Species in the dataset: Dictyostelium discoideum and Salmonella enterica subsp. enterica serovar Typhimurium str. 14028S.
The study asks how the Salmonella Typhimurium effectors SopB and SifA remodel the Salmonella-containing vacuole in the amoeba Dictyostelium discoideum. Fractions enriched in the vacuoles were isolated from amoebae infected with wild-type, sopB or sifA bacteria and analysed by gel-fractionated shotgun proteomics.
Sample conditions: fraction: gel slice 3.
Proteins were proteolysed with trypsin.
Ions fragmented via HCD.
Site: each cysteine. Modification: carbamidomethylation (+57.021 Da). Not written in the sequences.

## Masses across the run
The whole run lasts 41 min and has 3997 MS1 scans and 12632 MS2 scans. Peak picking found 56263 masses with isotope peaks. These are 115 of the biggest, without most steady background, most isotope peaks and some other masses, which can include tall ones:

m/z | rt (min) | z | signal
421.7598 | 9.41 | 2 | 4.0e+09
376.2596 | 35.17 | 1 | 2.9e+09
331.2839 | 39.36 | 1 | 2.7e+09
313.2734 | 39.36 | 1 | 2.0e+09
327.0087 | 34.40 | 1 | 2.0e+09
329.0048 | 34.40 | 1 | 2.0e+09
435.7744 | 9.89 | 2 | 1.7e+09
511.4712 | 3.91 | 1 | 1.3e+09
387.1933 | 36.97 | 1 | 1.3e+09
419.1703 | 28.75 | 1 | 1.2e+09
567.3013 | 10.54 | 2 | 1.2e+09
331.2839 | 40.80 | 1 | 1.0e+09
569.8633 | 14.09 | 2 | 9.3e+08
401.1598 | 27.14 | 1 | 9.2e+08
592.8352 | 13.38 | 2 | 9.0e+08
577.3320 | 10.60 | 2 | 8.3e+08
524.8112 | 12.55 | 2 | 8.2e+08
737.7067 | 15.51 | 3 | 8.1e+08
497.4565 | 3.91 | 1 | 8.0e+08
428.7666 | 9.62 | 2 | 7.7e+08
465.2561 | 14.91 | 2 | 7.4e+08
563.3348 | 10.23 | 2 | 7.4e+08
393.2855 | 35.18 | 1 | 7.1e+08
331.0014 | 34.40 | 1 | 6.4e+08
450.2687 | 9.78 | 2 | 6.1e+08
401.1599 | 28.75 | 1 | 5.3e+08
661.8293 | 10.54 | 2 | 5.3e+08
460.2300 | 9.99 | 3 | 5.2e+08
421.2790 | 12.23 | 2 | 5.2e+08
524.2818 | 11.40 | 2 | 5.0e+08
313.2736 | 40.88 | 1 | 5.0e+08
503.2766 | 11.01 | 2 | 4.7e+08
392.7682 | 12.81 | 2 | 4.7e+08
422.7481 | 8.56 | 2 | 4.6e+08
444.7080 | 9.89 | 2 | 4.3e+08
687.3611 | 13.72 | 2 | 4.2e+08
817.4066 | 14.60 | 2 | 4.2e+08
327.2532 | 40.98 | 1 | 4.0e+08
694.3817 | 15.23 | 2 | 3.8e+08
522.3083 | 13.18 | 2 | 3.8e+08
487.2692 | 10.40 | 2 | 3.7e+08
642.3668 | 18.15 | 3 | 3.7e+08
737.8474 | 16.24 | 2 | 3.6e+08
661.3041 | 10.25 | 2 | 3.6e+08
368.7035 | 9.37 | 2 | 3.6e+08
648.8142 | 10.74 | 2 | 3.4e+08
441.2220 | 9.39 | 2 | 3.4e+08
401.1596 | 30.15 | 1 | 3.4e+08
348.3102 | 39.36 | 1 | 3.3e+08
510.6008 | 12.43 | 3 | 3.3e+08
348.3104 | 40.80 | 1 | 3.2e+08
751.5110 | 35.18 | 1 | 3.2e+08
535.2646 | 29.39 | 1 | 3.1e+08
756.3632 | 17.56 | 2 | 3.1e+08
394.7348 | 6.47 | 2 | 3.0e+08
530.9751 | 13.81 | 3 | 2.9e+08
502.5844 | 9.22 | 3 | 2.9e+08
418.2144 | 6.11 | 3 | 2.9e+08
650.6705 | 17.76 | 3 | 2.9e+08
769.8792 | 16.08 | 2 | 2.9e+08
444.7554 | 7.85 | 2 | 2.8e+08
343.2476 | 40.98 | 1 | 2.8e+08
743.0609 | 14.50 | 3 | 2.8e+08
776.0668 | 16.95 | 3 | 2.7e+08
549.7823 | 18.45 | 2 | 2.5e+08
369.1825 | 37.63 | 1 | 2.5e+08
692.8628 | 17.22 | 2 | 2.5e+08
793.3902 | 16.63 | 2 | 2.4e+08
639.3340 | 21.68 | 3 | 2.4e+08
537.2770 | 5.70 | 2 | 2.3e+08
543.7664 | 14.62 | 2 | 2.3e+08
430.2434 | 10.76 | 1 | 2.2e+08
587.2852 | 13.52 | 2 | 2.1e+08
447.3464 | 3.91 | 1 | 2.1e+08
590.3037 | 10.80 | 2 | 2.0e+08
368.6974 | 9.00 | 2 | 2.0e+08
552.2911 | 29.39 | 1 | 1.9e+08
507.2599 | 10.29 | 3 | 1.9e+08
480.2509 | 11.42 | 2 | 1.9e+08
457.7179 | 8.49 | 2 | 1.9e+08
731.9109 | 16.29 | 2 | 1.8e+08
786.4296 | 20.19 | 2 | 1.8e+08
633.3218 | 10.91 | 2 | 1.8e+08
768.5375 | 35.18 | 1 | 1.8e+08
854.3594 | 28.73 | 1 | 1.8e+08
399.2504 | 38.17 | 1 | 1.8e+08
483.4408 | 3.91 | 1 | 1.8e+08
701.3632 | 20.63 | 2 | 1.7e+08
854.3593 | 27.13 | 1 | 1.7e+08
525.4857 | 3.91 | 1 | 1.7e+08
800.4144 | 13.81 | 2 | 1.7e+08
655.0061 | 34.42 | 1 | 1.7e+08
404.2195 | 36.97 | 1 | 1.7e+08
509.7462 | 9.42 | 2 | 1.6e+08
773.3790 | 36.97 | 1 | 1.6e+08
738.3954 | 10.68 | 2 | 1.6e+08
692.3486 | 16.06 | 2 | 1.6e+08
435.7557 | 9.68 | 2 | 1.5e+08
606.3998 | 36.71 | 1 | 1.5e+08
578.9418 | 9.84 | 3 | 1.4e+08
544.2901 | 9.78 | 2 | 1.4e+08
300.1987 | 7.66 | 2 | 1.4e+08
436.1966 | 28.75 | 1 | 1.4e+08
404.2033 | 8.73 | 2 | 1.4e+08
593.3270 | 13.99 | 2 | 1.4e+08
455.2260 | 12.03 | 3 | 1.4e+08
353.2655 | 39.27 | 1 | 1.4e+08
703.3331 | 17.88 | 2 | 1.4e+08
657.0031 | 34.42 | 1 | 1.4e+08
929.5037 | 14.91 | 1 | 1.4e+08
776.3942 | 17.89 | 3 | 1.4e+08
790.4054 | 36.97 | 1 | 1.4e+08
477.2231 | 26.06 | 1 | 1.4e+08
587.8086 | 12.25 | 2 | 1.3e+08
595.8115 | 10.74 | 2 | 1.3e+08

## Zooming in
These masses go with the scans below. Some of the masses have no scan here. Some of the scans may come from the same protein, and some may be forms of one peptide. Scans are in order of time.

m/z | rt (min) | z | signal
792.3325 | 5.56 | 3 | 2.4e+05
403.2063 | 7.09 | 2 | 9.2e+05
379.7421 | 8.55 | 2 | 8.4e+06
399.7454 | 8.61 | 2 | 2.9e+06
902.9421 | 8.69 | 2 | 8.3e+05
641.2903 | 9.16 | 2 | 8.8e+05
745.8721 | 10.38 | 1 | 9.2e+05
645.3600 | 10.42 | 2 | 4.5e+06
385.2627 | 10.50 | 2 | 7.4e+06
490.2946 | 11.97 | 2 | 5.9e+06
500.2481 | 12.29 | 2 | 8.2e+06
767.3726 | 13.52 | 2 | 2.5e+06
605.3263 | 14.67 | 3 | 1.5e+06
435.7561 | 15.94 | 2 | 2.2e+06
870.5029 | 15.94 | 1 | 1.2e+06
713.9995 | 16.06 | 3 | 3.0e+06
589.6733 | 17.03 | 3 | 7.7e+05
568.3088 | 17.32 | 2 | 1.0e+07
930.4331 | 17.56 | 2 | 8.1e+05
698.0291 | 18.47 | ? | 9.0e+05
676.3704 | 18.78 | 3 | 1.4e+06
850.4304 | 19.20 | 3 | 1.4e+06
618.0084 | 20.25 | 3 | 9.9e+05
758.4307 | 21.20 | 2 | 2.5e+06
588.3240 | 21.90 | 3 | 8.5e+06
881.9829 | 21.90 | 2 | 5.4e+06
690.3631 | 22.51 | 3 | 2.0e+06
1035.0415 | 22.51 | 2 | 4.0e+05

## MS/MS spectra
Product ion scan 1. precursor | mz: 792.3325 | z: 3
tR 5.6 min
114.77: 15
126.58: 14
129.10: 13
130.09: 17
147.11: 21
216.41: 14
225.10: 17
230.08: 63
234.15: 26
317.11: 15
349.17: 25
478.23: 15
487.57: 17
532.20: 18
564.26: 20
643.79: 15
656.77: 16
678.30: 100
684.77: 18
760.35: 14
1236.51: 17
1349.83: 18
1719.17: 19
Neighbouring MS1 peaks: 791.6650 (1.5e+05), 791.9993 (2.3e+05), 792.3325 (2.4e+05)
Assignments: y1 147.11; y2 234.15; y3 349.17; y5 564.26; y6 678.30; b2 230.08; b3 317.11; b5 532.20; y1-H2O 129.10; y1-NH3 130.09; y11-NH3 1236.51
Possible identities:
#1 DNSNTTSNTANNSNM[Oxidation]INSQDSK isolated at M+2, 55%
#2 DNSNTTSN[Deamidated]TANNSNM[Oxidation]INSQDSK isolated at M+1, 10%
#3 DNSNTTSNTAN[Deamidated]NSNM[Oxidation]INSQDSK isolated at M+1, 10%
#4 DNSNTTSNTANN[Deamidated]SNM[Oxidation]INSQDSK isolated at M+1, 10%
A deamidated peptide is hard to tell from a heavier isotope of the unmodified one.
From: AP-2 complex subunit alpha-2 (ap2a1-1, Q86KI1), if the peptide is right

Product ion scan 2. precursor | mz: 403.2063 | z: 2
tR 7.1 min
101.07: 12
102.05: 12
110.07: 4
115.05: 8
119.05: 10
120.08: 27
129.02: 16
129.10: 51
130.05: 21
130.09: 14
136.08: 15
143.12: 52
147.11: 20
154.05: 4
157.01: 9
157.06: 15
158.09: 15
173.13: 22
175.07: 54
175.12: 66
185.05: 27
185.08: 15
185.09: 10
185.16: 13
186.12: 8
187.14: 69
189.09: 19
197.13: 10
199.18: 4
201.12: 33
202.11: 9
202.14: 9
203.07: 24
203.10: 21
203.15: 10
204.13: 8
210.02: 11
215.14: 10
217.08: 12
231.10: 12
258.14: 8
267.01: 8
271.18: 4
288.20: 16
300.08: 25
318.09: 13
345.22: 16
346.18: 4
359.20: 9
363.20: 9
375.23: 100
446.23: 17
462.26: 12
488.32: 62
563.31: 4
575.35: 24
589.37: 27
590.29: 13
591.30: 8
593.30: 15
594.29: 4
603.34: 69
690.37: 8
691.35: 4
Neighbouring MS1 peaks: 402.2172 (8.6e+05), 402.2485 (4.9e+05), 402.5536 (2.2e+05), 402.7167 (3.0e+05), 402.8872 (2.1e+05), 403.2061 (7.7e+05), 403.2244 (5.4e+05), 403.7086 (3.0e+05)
Assignments: y1 175.12; y2 288.20; y3 375.23; y4 488.32; y5 603.34; b2 203.07; b3 318.09; y1-NH3 158.09; y2-NH3 271.18; b2-H2O 185.05; b3-H2O 300.08; a2 175.07
Possible identities:
#1 DSDISIR, 95%
From: AP-2 complex subunit alpha-2 (ap2a1-1, Q86KI1)

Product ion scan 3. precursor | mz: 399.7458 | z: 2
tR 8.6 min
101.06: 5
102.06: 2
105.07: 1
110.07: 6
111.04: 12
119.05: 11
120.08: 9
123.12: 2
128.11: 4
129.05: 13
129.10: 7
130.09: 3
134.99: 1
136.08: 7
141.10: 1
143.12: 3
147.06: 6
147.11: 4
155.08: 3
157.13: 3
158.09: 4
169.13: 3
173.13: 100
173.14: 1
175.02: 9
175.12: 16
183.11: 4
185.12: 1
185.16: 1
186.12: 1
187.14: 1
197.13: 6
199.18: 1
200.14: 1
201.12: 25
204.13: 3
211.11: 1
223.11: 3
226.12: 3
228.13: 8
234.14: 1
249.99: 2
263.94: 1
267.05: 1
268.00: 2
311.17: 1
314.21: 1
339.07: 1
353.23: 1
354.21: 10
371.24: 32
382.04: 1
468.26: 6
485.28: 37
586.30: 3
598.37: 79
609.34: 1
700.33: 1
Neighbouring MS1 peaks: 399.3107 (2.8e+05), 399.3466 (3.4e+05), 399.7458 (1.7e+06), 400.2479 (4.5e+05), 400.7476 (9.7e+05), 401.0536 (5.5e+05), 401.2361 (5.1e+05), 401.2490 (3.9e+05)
Assignments: y1 175.12; y3 371.24; y4 485.28; y5 598.37; b2 201.12; b3 314.21; y1-NH3 158.09; y3-H2O 353.23; y3-NH3 354.21; y4-NH3 468.26; b2-H2O 183.11; a2 173.13; int. PV-CO 169.13; int. PV 197.13; int. IN-CO 200.14; int. IN 228.13; int. NPV 311.17
Possible identities:
#1 SIINPVR, 70%
From: Rho GTPase-activating protein gacJJ (gacJJ, Q54FG5), if the peptide is right

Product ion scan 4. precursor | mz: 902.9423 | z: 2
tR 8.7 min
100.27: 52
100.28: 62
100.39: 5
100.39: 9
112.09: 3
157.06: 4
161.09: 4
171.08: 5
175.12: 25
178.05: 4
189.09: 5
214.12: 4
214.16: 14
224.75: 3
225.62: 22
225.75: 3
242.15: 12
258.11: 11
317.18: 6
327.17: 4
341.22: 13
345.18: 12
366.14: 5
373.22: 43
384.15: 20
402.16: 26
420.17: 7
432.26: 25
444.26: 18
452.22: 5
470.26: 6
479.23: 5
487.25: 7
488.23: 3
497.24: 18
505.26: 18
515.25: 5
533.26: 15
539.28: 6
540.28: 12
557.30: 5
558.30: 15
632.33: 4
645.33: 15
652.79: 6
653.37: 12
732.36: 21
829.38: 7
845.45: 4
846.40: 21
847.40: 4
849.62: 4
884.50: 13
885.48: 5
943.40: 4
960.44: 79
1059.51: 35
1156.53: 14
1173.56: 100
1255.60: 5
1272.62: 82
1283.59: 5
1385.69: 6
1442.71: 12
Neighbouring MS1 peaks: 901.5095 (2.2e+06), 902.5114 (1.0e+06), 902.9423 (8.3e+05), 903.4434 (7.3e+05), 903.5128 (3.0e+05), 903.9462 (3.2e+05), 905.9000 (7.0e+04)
Assignments: y1 175.12; y3 373.22; y4 444.26; y5 558.30; y6 645.33; y7 732.36; y8 846.40; y9 960.44; y10 1059.51; y11 1173.56; y12 1272.62; y13 1385.69; y14 1442.71; b2 189.09; b5 420.17; b6 533.26; b7 632.33; y5-H2O 540.28; y8-NH3 829.38; y11-NH3 1156.53; y12-NH3 1255.60; b2-H2O 171.08; b3-H2O 258.11; b5-H2O 402.16; b6-H2O 515.25; a2 161.09; a6 505.26; int. VN 214.12; int. SSGI 345.18; immonium R-NH3 112.09
Possible identities:
#1 STSSGIVNVNNSSNAPTR, 99%
From: Rho GTPase-activating protein gacJJ (gacJJ, Q54FG5)

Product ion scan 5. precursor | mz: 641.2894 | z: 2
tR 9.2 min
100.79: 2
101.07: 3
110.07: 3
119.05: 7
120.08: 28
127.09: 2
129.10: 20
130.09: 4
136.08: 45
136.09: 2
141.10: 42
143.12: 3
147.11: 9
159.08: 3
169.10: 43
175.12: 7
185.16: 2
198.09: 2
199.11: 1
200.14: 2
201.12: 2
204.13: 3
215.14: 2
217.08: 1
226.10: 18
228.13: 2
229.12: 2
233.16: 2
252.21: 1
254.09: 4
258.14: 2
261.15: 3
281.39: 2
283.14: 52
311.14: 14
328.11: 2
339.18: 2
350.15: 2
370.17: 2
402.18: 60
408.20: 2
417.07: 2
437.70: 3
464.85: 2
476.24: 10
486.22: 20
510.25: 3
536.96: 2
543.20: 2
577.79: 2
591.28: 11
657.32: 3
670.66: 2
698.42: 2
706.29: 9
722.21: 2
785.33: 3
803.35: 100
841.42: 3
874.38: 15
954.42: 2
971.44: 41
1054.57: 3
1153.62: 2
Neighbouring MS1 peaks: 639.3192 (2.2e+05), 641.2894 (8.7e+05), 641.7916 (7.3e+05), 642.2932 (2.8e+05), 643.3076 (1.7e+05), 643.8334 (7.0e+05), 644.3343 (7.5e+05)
Assignments: y1 147.11; y2 204.13; y3 261.15; y5 476.24; y6 591.28; y7 706.29; y8 803.35; y8(2+) 402.18; y9 874.38; y9(2+) 437.70; y10 971.44; y10(2+) 486.22; b2 311.14; b3 408.20; y1-H2O 129.10; y1-NH3 130.09; y8-H2O 785.33; y10-NH3 954.42; a2 283.14; int. PA-CO 141.10; int. PA 169.10; int. PDD 328.11; int. PDDSQ 543.20; immonium Q 101.07; immonium F 120.08; immonium Y 136.08
Possible identities:
#1 YFPAPDDSQGGK, 99%
From: AP-2 complex subunit alpha-2 (ap2a1-1, Q86KI1)

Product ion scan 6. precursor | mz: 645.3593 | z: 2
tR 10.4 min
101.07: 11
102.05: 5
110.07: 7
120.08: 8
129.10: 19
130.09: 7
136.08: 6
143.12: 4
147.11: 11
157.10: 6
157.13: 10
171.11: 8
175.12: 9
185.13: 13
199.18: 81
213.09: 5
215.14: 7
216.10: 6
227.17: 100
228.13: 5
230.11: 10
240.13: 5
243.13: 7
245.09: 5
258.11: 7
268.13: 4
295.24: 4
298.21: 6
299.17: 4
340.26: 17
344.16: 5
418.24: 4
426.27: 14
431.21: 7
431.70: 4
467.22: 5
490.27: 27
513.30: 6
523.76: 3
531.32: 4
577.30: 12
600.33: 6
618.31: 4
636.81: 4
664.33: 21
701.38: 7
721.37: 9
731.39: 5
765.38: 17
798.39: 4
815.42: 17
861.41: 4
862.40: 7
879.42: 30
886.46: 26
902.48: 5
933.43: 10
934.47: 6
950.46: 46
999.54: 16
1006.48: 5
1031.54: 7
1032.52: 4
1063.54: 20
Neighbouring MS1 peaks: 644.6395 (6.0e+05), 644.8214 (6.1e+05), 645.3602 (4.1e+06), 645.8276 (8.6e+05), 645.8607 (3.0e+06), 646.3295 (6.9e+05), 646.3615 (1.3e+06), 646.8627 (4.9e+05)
Assignments: y1 147.11; y4 490.27; y5 577.30; y6 664.33; y7 765.38; y8 879.42; y9 950.46; y10 1063.54; b2 227.17; b3 340.26; y1-H2O 129.10; y1-NH3 130.09; y4-CH4SO 426.27; y5-CH4SO 513.30; y6-CH4SO 600.33; y7-CH4SO 701.38; y8-CH4SO 815.42; y8-H2O 861.41; y8-NH3 862.40; y8-H2O(2+) 431.21; y8-NH3(2+) 431.70; y9-CH4SO 886.46; y9-NH3 933.43; y9-NH3(2+) 467.22; y10-CH4SO 999.54; y10-NH3(2+) 523.76; a2 199.18; int. IA-CO 157.13; int. IA 185.13; int. NT 216.10; int. PM[Oxidation] 245.09; int. LIA 298.21; int. IAN 299.17; int. PM[Oxidation]V 344.16
Possible identities:
#1 LLIANTSSPM[Oxidation]VK, 99%
From: AP-2 complex subunit alpha-2 (ap2a1-1, Q86KI1)

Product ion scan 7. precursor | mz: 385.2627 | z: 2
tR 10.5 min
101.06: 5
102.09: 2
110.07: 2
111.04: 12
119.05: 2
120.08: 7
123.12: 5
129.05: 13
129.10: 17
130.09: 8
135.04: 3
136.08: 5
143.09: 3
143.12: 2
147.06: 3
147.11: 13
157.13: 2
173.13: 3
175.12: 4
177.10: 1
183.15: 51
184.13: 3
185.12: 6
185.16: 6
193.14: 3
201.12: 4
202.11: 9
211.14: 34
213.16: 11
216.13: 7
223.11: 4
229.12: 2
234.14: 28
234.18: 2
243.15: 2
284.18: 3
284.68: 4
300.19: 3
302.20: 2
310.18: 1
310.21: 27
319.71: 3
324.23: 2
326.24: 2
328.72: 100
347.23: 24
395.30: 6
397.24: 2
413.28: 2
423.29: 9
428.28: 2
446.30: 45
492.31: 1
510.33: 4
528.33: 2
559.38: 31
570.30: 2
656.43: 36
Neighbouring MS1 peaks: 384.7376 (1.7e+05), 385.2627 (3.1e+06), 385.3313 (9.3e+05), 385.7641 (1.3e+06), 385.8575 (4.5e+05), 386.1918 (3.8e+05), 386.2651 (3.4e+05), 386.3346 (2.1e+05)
Assignments: y1 147.11; y2 234.14; y3 347.23; y4 446.30; y5 559.38; y6 656.43; y6(2+) 328.72; b2 211.14; b3 324.23; b4 423.29; y1-H2O 129.10; y1-NH3 130.09; y2-H2O 216.13; y4-H2O 428.28; y6-H2O(2+) 319.71; a2 183.15; a4 395.30; int. IS-CO 173.13; int. IV-CO 185.16; int. IS 201.12; int. IV 213.16; int. VIS 300.19; int. PIV 310.21; int. IVI 326.24; int. IVIS 413.28; int. PIVIS 510.33
Possible identities:
#1 LPIVISK, 95%
From: AP-2 complex subunit alpha-2 (ap2a1-1, Q86KI1)

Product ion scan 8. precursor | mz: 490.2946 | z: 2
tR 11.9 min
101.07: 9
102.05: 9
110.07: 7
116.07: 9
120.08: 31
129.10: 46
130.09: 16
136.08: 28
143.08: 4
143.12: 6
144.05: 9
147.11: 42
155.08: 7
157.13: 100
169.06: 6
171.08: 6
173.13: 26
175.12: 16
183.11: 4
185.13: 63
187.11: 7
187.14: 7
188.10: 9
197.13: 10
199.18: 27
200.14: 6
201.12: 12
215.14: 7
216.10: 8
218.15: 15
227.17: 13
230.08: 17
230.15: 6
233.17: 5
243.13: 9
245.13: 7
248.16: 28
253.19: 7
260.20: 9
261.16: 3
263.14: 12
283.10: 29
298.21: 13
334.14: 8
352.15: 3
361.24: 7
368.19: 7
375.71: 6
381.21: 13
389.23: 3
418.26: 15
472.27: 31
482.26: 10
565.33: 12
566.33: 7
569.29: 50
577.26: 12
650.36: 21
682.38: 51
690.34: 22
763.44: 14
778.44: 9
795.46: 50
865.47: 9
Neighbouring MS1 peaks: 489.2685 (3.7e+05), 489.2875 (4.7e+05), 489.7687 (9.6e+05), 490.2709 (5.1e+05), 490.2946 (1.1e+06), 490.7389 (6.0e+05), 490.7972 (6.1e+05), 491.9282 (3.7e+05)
Assignments: y1 147.11; y2 218.15; y3 381.21; y4 482.26; y5 569.29; y6 682.38; y7 795.46; b2 185.13; b3 298.21; y1-H2O 129.10; y1-NH3 130.09; y2-H2O 200.14; y2-NH3 201.12; a2 157.13; int. LL-CO 199.18; int. LL 227.17; int. STY-H2O 334.14; int. STY 352.15; immonium Y 136.08
Possible identities:
#1 ALLLSTYAK, 99%
From: AP-2 complex subunit alpha-2 (ap2a1-1, Q86KI1)

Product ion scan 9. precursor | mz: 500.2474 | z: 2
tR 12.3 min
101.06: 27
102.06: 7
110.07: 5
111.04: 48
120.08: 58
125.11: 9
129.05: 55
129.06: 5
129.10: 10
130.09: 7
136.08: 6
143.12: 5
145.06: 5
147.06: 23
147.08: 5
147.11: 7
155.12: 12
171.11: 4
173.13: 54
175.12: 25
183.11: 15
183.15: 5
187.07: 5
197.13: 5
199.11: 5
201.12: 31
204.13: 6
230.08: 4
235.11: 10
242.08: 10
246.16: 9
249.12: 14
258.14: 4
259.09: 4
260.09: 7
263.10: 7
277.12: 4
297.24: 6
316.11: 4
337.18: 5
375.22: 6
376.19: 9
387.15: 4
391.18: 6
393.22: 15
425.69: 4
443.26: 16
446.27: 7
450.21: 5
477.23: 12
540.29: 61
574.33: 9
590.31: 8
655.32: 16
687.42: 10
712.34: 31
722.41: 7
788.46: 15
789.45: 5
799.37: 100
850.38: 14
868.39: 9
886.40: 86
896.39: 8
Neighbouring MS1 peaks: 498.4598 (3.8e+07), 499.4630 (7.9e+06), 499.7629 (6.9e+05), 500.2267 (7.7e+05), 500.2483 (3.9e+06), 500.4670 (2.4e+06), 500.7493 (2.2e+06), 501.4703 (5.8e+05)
Assignments: y1 175.12; y2 246.16; y3 393.22; y4 540.29; y5 655.32; y6 712.34; y7 799.37; y8 886.40; b2 201.12; y7-H2O(2+) 391.18; y8-H2O 868.39; b2-H2O 183.11; a2 173.13; int. SG 145.06; int. DF-CO 235.11; int. SGD-H2O 242.08; int. SGD 260.09; int. DF 263.10; immonium F 120.08
Possible identities:
#1 LSSGDFFAR, 99%
From: AP-2 complex subunit alpha-2 (ap2a1-1, Q86KI1)

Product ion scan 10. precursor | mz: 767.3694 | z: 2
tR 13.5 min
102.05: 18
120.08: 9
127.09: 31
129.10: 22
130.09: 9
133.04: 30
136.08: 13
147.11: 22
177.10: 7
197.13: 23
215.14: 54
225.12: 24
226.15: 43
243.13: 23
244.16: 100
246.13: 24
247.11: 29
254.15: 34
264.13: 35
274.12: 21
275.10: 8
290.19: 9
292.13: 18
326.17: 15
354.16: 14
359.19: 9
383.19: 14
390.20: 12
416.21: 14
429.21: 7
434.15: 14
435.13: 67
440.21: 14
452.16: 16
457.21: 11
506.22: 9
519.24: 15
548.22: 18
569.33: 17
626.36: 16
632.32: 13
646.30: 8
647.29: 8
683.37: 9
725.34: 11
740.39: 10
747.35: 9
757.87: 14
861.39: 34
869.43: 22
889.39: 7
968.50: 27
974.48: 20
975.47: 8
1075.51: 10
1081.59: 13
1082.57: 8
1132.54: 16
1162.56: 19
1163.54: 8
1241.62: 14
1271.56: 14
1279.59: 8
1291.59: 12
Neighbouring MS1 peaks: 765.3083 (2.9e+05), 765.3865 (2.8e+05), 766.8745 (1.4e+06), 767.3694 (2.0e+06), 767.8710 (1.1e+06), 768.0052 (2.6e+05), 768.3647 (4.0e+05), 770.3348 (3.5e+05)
Assignments: y1 147.11; y3 390.20; y4 519.24; y5 632.32; y6 747.35; y7 861.39; y8 974.48; y9 1075.51; y10 1162.56; y11 1291.59; y11(2+) 646.30; b2 243.13; y1-H2O 129.10; y1-NH3 130.09; b2-H2O 225.12; b3-H2O 354.16; a1 102.05; a2 215.14; int. STIN 416.21
Possible identities:
#1 ELESTINDLENEK, 99%
From: Rho GTPase-activating protein gacJJ (gacJJ, Q54FG5)

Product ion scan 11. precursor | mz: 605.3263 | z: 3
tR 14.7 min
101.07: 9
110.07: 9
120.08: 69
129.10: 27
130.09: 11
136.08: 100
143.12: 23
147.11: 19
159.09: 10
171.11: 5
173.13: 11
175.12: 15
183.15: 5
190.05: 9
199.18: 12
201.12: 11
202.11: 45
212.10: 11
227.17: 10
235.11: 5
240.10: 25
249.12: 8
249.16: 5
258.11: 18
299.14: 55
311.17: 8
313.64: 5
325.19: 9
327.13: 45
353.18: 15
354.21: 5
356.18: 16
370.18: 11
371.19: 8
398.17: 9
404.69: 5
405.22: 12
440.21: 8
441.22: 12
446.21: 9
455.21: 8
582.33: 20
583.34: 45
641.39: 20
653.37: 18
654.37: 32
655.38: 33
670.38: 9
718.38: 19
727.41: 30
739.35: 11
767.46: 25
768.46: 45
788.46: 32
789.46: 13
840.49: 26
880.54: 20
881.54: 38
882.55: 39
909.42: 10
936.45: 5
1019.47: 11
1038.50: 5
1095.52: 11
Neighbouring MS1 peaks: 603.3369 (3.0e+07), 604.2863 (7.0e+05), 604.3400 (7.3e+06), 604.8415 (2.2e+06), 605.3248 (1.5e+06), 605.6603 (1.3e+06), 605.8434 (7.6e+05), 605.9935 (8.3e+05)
Assignments: y1 147.11; y6 641.39; y7 788.46; b5(2+) 313.64; b6 739.35; b6(2+) 370.18; y1-H2O 129.10; y1-NH3 130.09; b2-CH4SO 212.10; b3-CH4SO 311.17; b7-H2O(2+) 404.69; b8-H2O 909.42; b8-H2O(2+) 455.21; immonium Q 101.07; immonium H 110.07; immonium F 120.08
Possible identities:
#1 M[Oxidation]QVHNLSTVFGPNLIK, 90%
From: Rho GTPase-activating protein gacJJ (gacJJ, Q54FG5)

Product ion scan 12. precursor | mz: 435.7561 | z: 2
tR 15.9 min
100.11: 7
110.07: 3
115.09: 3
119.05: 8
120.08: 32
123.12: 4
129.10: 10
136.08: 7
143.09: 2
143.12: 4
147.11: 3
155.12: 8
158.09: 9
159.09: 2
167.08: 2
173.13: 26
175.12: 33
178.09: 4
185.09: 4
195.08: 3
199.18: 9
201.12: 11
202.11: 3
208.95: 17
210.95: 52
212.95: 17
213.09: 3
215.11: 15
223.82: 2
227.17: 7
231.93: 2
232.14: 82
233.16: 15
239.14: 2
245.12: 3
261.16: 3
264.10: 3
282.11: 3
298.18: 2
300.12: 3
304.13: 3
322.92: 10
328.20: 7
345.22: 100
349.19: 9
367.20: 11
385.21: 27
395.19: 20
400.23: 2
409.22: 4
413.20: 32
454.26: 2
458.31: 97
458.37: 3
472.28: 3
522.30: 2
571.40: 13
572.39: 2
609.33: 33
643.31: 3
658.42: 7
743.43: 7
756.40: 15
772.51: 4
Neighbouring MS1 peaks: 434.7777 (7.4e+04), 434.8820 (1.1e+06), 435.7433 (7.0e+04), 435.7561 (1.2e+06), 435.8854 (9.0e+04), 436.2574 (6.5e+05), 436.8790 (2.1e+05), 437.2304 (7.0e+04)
Assignments: y1 175.12; y2 232.14; y3 345.22; y4 458.31; y5 571.40; y6 658.42; b2 213.09; b3 300.12; b4 413.20; y1-NH3 158.09; y2-NH3 215.11; y3-NH3 328.20; b2-H2O 195.08; b3-H2O 282.11; b4-H2O 395.19; a2 185.09; a4 385.21; int. SL-CO 173.13; int. LL-CO 199.18; int. SL 201.12; int. LL 227.17
Possible identities:
#1 [Gln->pyro-Glu]-QTSLLLGR, 99%
From: AP-2 complex subunit alpha-2 (ap2a1-1, Q86KI1)

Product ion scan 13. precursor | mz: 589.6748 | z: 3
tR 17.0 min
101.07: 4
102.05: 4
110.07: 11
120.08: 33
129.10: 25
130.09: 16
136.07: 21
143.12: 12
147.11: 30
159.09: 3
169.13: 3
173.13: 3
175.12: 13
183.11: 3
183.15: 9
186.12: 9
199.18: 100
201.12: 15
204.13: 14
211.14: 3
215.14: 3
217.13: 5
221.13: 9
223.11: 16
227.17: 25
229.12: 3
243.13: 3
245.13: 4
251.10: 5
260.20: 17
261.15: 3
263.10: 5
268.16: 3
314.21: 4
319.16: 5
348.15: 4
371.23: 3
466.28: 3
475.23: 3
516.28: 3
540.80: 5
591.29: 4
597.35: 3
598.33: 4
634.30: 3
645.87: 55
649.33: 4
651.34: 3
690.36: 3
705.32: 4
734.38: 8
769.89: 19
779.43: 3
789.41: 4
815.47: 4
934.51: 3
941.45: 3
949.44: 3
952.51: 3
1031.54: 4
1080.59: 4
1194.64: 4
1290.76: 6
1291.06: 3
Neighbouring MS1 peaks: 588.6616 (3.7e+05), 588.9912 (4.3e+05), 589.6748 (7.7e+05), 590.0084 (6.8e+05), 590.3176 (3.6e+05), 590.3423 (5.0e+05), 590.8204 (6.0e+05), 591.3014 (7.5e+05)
Assignments: y1 147.11; y2 260.20; y10 1080.59; y10(2+) 540.80; y11(2+) 597.35; y12(2+) 645.87; b2 227.17; b3 314.21; b8 815.47; b9 952.51; y1-H2O 129.10; y1-NH3 130.09; y3-H2O 371.23; b9-H2O 934.51; a2 199.18; int. IS-CO 173.13; int. IS-H2O 183.11; int. PL-CO 183.15; int. IS 201.12; int. PL 211.14; int. IE-CO 215.14; int. SY-CO 223.11; int. IE 243.13; int. SY 251.10; int. PLG 268.16; int. SYP 348.15; immonium E 102.05; immonium H 110.07; immonium Y 136.07
Possible identities:
#1 LISYPLGAHDVVIELK, 99%
From: Rho GTPase-activating protein gacJJ (gacJJ, Q54FG5)

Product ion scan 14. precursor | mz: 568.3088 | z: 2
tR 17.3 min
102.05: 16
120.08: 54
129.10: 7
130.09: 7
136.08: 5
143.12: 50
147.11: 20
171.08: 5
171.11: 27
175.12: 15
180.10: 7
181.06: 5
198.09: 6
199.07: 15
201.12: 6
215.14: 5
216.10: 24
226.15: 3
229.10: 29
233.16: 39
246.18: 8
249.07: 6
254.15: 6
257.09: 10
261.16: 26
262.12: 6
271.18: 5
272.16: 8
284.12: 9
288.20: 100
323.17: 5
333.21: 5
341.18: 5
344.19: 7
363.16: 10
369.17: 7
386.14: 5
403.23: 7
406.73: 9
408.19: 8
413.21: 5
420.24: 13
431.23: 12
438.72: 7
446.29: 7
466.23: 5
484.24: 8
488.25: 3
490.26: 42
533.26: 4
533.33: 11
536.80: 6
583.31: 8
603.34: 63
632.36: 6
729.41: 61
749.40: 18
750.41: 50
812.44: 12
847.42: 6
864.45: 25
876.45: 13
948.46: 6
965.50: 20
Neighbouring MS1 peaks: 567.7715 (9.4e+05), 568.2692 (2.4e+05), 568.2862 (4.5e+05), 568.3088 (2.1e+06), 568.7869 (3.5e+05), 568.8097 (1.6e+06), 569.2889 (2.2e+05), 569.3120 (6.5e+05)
Assignments: y1 175.12; y2 288.20; y3 403.23; y4 490.26; y5 603.34; y6 750.41; y7 864.45; y8 965.50; b2 171.11; b3 272.16; y2-NH3 271.18; y7-NH3 847.42; b3-H2O 254.15; b4-NH3 369.17; a2 143.12; int. TN-H2O 198.09; int. IS 201.12; int. LT 215.14; int. TN 216.10; int. FI-CO 233.16; int. FI 261.16; int. NF 262.12; int. TNF 363.16; immonium F 120.08
Possible identities:
#1 GLTNFISDLR, 99%
From: AP-2 complex subunit alpha-2 (ap2a1-1, Q86KI1)

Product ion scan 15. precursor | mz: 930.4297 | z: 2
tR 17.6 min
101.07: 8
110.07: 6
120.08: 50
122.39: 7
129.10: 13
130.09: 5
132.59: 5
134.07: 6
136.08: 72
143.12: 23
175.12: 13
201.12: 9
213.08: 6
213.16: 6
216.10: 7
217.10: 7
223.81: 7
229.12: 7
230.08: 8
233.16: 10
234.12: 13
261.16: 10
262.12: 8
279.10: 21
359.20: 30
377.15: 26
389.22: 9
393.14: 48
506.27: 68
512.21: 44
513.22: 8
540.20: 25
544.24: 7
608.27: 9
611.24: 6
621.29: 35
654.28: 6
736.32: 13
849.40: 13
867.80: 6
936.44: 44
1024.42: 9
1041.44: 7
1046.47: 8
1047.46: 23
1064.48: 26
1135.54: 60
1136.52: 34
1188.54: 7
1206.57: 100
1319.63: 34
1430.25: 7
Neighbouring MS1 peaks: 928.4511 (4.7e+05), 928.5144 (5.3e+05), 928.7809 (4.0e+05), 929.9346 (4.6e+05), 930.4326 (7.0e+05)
Assignments: y1 175.12; y3 359.20; y4 506.27; y5 621.29; y6 736.32; y7 849.40; y8 936.44; y9 1064.48; y10 1135.54; y11 1206.57; b2 279.10; b3 393.14; b4 540.20; y9-H2O 1046.47; y9-NH3 1047.46; y11-H2O 1188.54; int. SI 201.12; int. ID 229.12; int. DN 230.08; int. FI-CO 233.16; int. NF-CO 234.12; int. FI 261.16; int. NF 262.12; int. DNF 377.15; immonium Q 101.07; immonium F 120.08; immonium Y 136.08
Possible identities:
#1 YDNFIAAQSIDDFPSR isolated at M+1, 90%
From: Rho GTPase-activating protein gacJJ (gacJJ, Q54FG5)

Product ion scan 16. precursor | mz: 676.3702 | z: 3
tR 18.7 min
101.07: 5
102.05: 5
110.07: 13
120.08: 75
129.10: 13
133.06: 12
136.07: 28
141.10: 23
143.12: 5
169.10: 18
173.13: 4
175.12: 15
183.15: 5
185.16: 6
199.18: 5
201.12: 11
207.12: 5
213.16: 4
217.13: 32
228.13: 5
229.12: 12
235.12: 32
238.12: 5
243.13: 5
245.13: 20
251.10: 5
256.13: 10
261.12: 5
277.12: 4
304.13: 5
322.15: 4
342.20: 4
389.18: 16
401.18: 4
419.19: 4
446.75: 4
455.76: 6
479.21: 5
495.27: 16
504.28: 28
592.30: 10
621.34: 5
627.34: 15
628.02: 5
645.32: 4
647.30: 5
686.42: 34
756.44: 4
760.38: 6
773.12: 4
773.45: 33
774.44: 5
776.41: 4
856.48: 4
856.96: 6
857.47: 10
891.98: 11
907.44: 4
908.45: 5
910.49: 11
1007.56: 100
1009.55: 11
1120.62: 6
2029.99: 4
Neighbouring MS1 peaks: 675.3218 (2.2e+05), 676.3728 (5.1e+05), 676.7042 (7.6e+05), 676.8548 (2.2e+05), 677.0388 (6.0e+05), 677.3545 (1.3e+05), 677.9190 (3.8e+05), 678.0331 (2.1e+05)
Assignments: y1 175.12; y6 686.42; y7 773.45; y8 910.49; y8(2+) 455.76; y9 1007.56; y9(2+) 504.28; y15(2+) 856.48; y16(2+) 891.98; y17(3+) 627.34; b2 245.13; b8 907.44; y8-H2O(2+) 446.75; y9-H2O(2+) 495.27; a2 217.13; int. PA-CO 141.10; int. PA 169.10; int. VE-CO 201.12; int. PH-CO 207.12; int. VE 229.12; int. PH 235.12; int. PAS-H2O 238.12; int. EL 243.13; int. SY 251.10; int. PAS 256.13; int. PHS 322.15; int. VEL 342.20; int. SYVE 479.21; int. PASYVE 647.30; immonium E 102.05; immonium H 110.07; immonium F 120.08; immonium Y 136.07
Possible identities:
#1 FPASYVELLPHSPSTLLR, 90%
From: Rho GTPase-activating protein gacJJ (gacJJ, Q54FG5)

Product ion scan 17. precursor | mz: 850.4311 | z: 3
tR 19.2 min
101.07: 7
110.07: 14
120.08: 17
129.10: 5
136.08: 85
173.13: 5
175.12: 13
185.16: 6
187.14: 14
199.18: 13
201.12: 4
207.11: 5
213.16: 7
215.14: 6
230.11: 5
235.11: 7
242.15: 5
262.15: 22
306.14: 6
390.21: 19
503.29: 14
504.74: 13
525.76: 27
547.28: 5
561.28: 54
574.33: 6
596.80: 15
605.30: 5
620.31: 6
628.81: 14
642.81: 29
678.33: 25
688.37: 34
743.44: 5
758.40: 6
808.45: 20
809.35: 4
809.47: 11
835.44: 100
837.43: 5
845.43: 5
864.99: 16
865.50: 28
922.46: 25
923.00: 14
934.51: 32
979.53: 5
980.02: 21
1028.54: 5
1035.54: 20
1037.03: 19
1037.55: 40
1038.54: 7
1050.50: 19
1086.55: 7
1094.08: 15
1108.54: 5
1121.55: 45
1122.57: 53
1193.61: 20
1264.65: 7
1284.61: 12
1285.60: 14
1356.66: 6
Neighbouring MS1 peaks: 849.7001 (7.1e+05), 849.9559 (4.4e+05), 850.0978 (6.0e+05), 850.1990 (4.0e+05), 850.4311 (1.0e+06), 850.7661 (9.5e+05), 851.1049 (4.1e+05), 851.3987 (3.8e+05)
Assignments: y1 175.12; y2 262.15; y3 390.21; y4 503.29; y5 574.33; y6 688.37; y7 835.44; y8 934.51; y9 1035.54; y10 1122.57; y11 1193.61; y12 1264.65; b2 213.16; b8 922.46; b9 1050.50; b9(2+) 525.76; b10 1121.55; b10(2+) 561.28; b11 1284.61; b11(2+) 642.81; b12(2+) 678.33; a2 185.16; int. VT-CO 173.13; int. VT 201.12; int. AY-CO 207.11; int. AAS 230.11; int. AY 235.11; int. IQ 242.15; int. AYA 306.14; immonium Q 101.07; immonium H 110.07; immonium F 120.08; immonium Y 136.08
Possible identities:
#1 IVTNHEDIQAYAASTVFNALQSR isolated at M+1, 99%
From: AP-2 complex subunit alpha-2 (ap2a1-1, Q86KI1)

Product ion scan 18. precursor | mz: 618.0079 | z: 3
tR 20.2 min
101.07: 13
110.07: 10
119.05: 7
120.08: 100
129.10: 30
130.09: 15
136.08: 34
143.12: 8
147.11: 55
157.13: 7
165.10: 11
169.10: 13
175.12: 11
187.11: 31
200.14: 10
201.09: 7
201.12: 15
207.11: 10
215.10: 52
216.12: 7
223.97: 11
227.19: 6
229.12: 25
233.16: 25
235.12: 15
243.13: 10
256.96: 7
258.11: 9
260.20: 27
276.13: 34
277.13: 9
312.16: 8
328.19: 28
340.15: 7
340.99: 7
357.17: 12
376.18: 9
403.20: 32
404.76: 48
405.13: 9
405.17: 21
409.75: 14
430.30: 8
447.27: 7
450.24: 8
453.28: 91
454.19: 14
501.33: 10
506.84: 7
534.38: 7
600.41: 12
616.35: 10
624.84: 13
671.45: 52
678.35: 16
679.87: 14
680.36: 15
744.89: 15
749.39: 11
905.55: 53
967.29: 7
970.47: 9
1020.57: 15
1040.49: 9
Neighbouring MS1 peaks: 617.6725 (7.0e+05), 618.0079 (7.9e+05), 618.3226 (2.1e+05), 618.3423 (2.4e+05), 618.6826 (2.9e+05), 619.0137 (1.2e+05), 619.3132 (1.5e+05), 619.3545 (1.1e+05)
Assignments: y1 147.11; y2 260.20; y4 430.30; y5 501.33; y6 600.41; y7 671.45; y8(2+) 404.76; y9 905.55; y9(2+) 453.28; y10 1020.57; y12(2+) 624.84; b2 215.10; b3 328.19; y1-H2O 129.10; y1-NH3 130.09; y13-H2O(2+) 679.87; y13-NH3(2+) 680.36; a2 187.11; int. DL-CO 201.12; int. DL 229.12; int. PH 235.12; int. QE 258.11; int. FQ 276.13; int. VDP 312.16; int. DLF 376.18; int. FQE 405.17; immonium Q 101.07; immonium H 110.07; immonium F 120.08
Possible identities:
#1 VDLFQEVDPHAVAGLLK isolated at M+1, 99%
From: Rho GTPase-activating protein gacJJ (gacJJ, Q54FG5)

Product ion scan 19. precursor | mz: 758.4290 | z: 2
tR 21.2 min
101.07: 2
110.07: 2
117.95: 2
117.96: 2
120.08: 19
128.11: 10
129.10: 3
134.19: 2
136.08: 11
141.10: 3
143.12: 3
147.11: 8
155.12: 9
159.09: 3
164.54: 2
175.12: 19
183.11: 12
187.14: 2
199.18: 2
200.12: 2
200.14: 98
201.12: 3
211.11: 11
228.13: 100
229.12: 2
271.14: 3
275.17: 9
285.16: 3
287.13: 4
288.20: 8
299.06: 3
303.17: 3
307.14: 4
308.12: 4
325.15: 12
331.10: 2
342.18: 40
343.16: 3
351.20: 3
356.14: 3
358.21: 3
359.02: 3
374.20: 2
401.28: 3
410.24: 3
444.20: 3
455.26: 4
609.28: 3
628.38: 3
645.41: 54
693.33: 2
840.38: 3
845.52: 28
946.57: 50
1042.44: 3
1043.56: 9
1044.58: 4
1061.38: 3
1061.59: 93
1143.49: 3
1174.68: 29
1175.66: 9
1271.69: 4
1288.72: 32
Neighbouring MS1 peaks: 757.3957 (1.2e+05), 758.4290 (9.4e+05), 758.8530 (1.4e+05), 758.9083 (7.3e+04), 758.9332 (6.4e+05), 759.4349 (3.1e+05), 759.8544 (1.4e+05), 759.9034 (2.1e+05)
Assignments: y1 175.12; y2 288.20; y3 401.28; y5 645.41; y7 845.52; y8 946.57; y9 1061.59; y10 1174.68; y11 1288.72; b2 228.13; b3 342.18; b4 455.26; y5-NH3 628.38; y11-NH3 1271.69; b2-NH3 211.11; b3-NH3 325.15; a2 200.14; int. SL-H2O 183.11; int. SL 201.12; int. ID 229.12; int. NID 343.16; int. LPF 358.21; immonium F 120.08
Possible identities:
#1 NLNIDTSLPFILR, 99%
From: Rho GTPase-activating protein gacJJ (gacJJ, Q54FG5)

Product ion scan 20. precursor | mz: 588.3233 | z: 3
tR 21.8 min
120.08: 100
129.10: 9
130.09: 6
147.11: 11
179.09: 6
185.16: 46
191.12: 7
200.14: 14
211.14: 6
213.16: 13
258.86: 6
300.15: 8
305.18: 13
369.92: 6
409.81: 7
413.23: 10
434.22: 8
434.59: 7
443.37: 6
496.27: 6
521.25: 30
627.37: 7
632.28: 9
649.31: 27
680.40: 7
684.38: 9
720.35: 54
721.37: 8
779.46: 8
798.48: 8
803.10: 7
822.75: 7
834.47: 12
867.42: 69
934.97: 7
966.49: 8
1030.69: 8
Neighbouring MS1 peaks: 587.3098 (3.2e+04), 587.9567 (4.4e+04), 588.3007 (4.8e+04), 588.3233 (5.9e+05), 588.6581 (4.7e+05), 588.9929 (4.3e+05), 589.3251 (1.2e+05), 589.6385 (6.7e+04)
Assignments: y1 147.11; y3 305.18; y5 521.25; y6 649.31; y7 720.35; y8 867.42; y8(2+) 434.22; y9 966.49; b2 213.16; y1-H2O 129.10; y1-NH3 130.09; y2-H2O 200.14; y6-NH3 632.28; b8-H2O 779.46; a2 185.16; int. LGE 300.15; int. LGEI 413.23; immonium F 120.08
Possible identities:
#1 VLGEILTAVFAQSESAK, 99%
From: AP-2 complex subunit alpha-2 (ap2a1-1, Q86KI1)

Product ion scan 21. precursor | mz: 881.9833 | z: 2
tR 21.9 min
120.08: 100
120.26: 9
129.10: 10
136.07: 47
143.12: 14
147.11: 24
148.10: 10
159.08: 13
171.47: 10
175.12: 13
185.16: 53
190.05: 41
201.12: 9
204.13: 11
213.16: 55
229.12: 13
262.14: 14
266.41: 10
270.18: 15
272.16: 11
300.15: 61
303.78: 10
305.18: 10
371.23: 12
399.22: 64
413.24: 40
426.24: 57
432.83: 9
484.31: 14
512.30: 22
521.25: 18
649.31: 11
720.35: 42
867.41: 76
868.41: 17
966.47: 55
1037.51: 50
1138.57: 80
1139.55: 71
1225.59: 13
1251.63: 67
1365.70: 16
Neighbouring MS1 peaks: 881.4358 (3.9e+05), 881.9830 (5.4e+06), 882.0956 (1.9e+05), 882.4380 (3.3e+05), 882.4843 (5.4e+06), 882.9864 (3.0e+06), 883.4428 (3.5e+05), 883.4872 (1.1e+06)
Same neutral mass as scan 20, at another charge and at about the same time. Recurring here: scan 20's b2, y1, y3, y5, y6, y7, y8 and y9.
Assignments: y1 147.11; y3 305.18; y5 521.25; y6 649.31; y7 720.35; y8 867.41; y9 966.47; y10 1037.51; y11 1138.57; b2 213.16; b3 270.18; b4 399.22; b5 512.30; y1-H2O 129.10; y2-NH3 201.12; a2 185.16; a4 371.23; a5 484.31; int. SA 159.08; int. TAV 272.16; int. LGE 300.15; int. LGEI 413.24; immonium F 120.08
Possible identities:
#1 VLGEILTAVFAQSESAK, 99%
From: AP-2 complex subunit alpha-2 (ap2a1-1, Q86KI1)

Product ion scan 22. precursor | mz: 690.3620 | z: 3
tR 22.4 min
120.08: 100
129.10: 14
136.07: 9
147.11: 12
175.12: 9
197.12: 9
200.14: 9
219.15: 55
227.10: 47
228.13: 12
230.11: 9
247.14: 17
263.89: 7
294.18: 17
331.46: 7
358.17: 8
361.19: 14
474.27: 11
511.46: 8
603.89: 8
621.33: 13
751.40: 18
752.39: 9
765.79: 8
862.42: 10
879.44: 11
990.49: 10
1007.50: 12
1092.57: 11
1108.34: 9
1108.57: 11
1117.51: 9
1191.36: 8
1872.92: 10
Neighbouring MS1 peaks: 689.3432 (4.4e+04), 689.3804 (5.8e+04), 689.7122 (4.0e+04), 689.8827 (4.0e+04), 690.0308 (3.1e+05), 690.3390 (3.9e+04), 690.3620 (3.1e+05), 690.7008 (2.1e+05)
Assignments: y1 147.11; y2 294.18; y3(2+) 197.12; y6 751.40; y7 879.44; y8 1007.50; y9 1108.57; b2 247.14; b3 361.19; b4 474.27; b5 621.33; y1-H2O 129.10; y7-NH3 862.42; y8-NH3 990.49; a2 219.15; int. NL-CO 200.14; int. PE 227.10; int. NL 228.13; int. TQ 230.11; int. TQQ 358.17; immonium F 120.08
Possible identities:
#1 FVNLFPELTQQTQEVFK isolated at M+1, 99%
From: AP-2 complex subunit alpha-2 (ap2a1-1, Q86KI1)

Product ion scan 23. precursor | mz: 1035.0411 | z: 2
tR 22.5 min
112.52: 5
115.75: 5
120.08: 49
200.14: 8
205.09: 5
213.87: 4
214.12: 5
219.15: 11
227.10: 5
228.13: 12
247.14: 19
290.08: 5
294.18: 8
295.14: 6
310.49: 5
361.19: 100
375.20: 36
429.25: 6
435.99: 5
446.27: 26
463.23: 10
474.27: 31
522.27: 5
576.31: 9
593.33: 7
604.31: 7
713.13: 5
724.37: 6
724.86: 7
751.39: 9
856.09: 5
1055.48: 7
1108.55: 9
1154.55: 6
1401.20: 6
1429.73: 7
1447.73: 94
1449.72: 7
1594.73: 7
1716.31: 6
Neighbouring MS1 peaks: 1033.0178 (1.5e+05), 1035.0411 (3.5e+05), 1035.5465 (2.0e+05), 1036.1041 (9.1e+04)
Assignments: y2 294.18; y6 751.39; y9 1108.55; y12 1447.73; y12(2+) 724.37; b2 247.14; b3 361.19; b4 474.27; y12-H2O 1429.73; b5-NH3 604.31; a2 219.15; a4 446.27; int. NL-CO 200.14; int. VN 214.12; int. PE 227.10; int. NL 228.13; int. NLF 375.20; immonium F 120.08; y12(2+)+i 724.86
Possible identities:
#1 FVNLFPELTQQTQEVFK isolated at M+1, 90%
From: AP-2 complex subunit alpha-2 (ap2a1-1, Q86KI1)

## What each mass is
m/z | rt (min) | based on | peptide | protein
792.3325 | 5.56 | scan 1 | DNSNTTSNTANNSNM[Oxidation]INSQDSK isolated at M+2 (uncertain) | ap2a1-1, if the peptide is right
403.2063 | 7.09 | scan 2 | DSDISIR | ap2a1-1
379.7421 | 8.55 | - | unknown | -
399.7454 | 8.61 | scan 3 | SIINPVR (uncertain) | gacJJ, if the peptide is right
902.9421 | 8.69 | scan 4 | STSSGIVNVNNSSNAPTR | gacJJ
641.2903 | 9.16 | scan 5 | YFPAPDDSQGGK | ap2a1-1
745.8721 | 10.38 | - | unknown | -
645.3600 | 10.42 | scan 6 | LLIANTSSPM[Oxidation]VK | ap2a1-1
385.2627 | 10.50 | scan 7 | LPIVISK | ap2a1-1
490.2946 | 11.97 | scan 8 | ALLLSTYAK | ap2a1-1
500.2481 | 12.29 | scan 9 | LSSGDFFAR | ap2a1-1
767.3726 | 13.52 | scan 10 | ELESTINDLENEK | gacJJ
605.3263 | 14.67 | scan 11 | M[Oxidation]QVHNLSTVFGPNLIK | gacJJ
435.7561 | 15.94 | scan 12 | [Gln->pyro-Glu]-QTSLLLGR | ap2a1-1
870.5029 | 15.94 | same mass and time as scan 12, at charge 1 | [Gln->pyro-Glu]-QTSLLLGR | ap2a1-1
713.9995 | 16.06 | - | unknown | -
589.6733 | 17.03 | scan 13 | LISYPLGAHDVVIELK | gacJJ
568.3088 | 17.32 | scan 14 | GLTNFISDLR | ap2a1-1
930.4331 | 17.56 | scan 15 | YDNFIAAQSIDDFPSR isolated at M+1 | gacJJ
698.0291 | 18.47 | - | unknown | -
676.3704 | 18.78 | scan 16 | FPASYVELLPHSPSTLLR | gacJJ
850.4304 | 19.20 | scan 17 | IVTNHEDIQAYAASTVFNALQSR isolated at M+1 | ap2a1-1
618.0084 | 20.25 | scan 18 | VDLFQEVDPHAVAGLLK isolated at M+1 | gacJJ
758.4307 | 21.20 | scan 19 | NLNIDTSLPFILR | gacJJ
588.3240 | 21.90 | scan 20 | VLGEILTAVFAQSESAK | ap2a1-1
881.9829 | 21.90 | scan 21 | VLGEILTAVFAQSESAK | ap2a1-1
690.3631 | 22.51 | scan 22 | FVNLFPELTQQTQEVFK isolated at M+1 | ap2a1-1
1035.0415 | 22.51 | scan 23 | FVNLFPELTQQTQEVFK isolated at M+1 | ap2a1-1

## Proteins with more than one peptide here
- Scans 2, 5, 6, 7, 8, 9, 12, 14, 17, 20, 21, 22 and 23: 11 peptides of AP-2 complex subunit alpha-2 (ap2a1-1, Q86KI1). These scans cover residues 17-26, 159-170, 271-299, 332-339, 383-389, 471-493, 542-567, 865-871 and 878-886 of its 989 residues. Scan 1 may belong here too.
- Scans 4, 10, 11, 13, 15, 16, 18 and 19: 8 peptides of Rho GTPase-activating protein gacJJ (gacJJ, Q54FG5). These scans cover residues 131-148, 159-174, 235-247, 484-500, 516-531, 569-584, 684-701 and 741-753 of its 873 residues. Scan 3 may belong here too.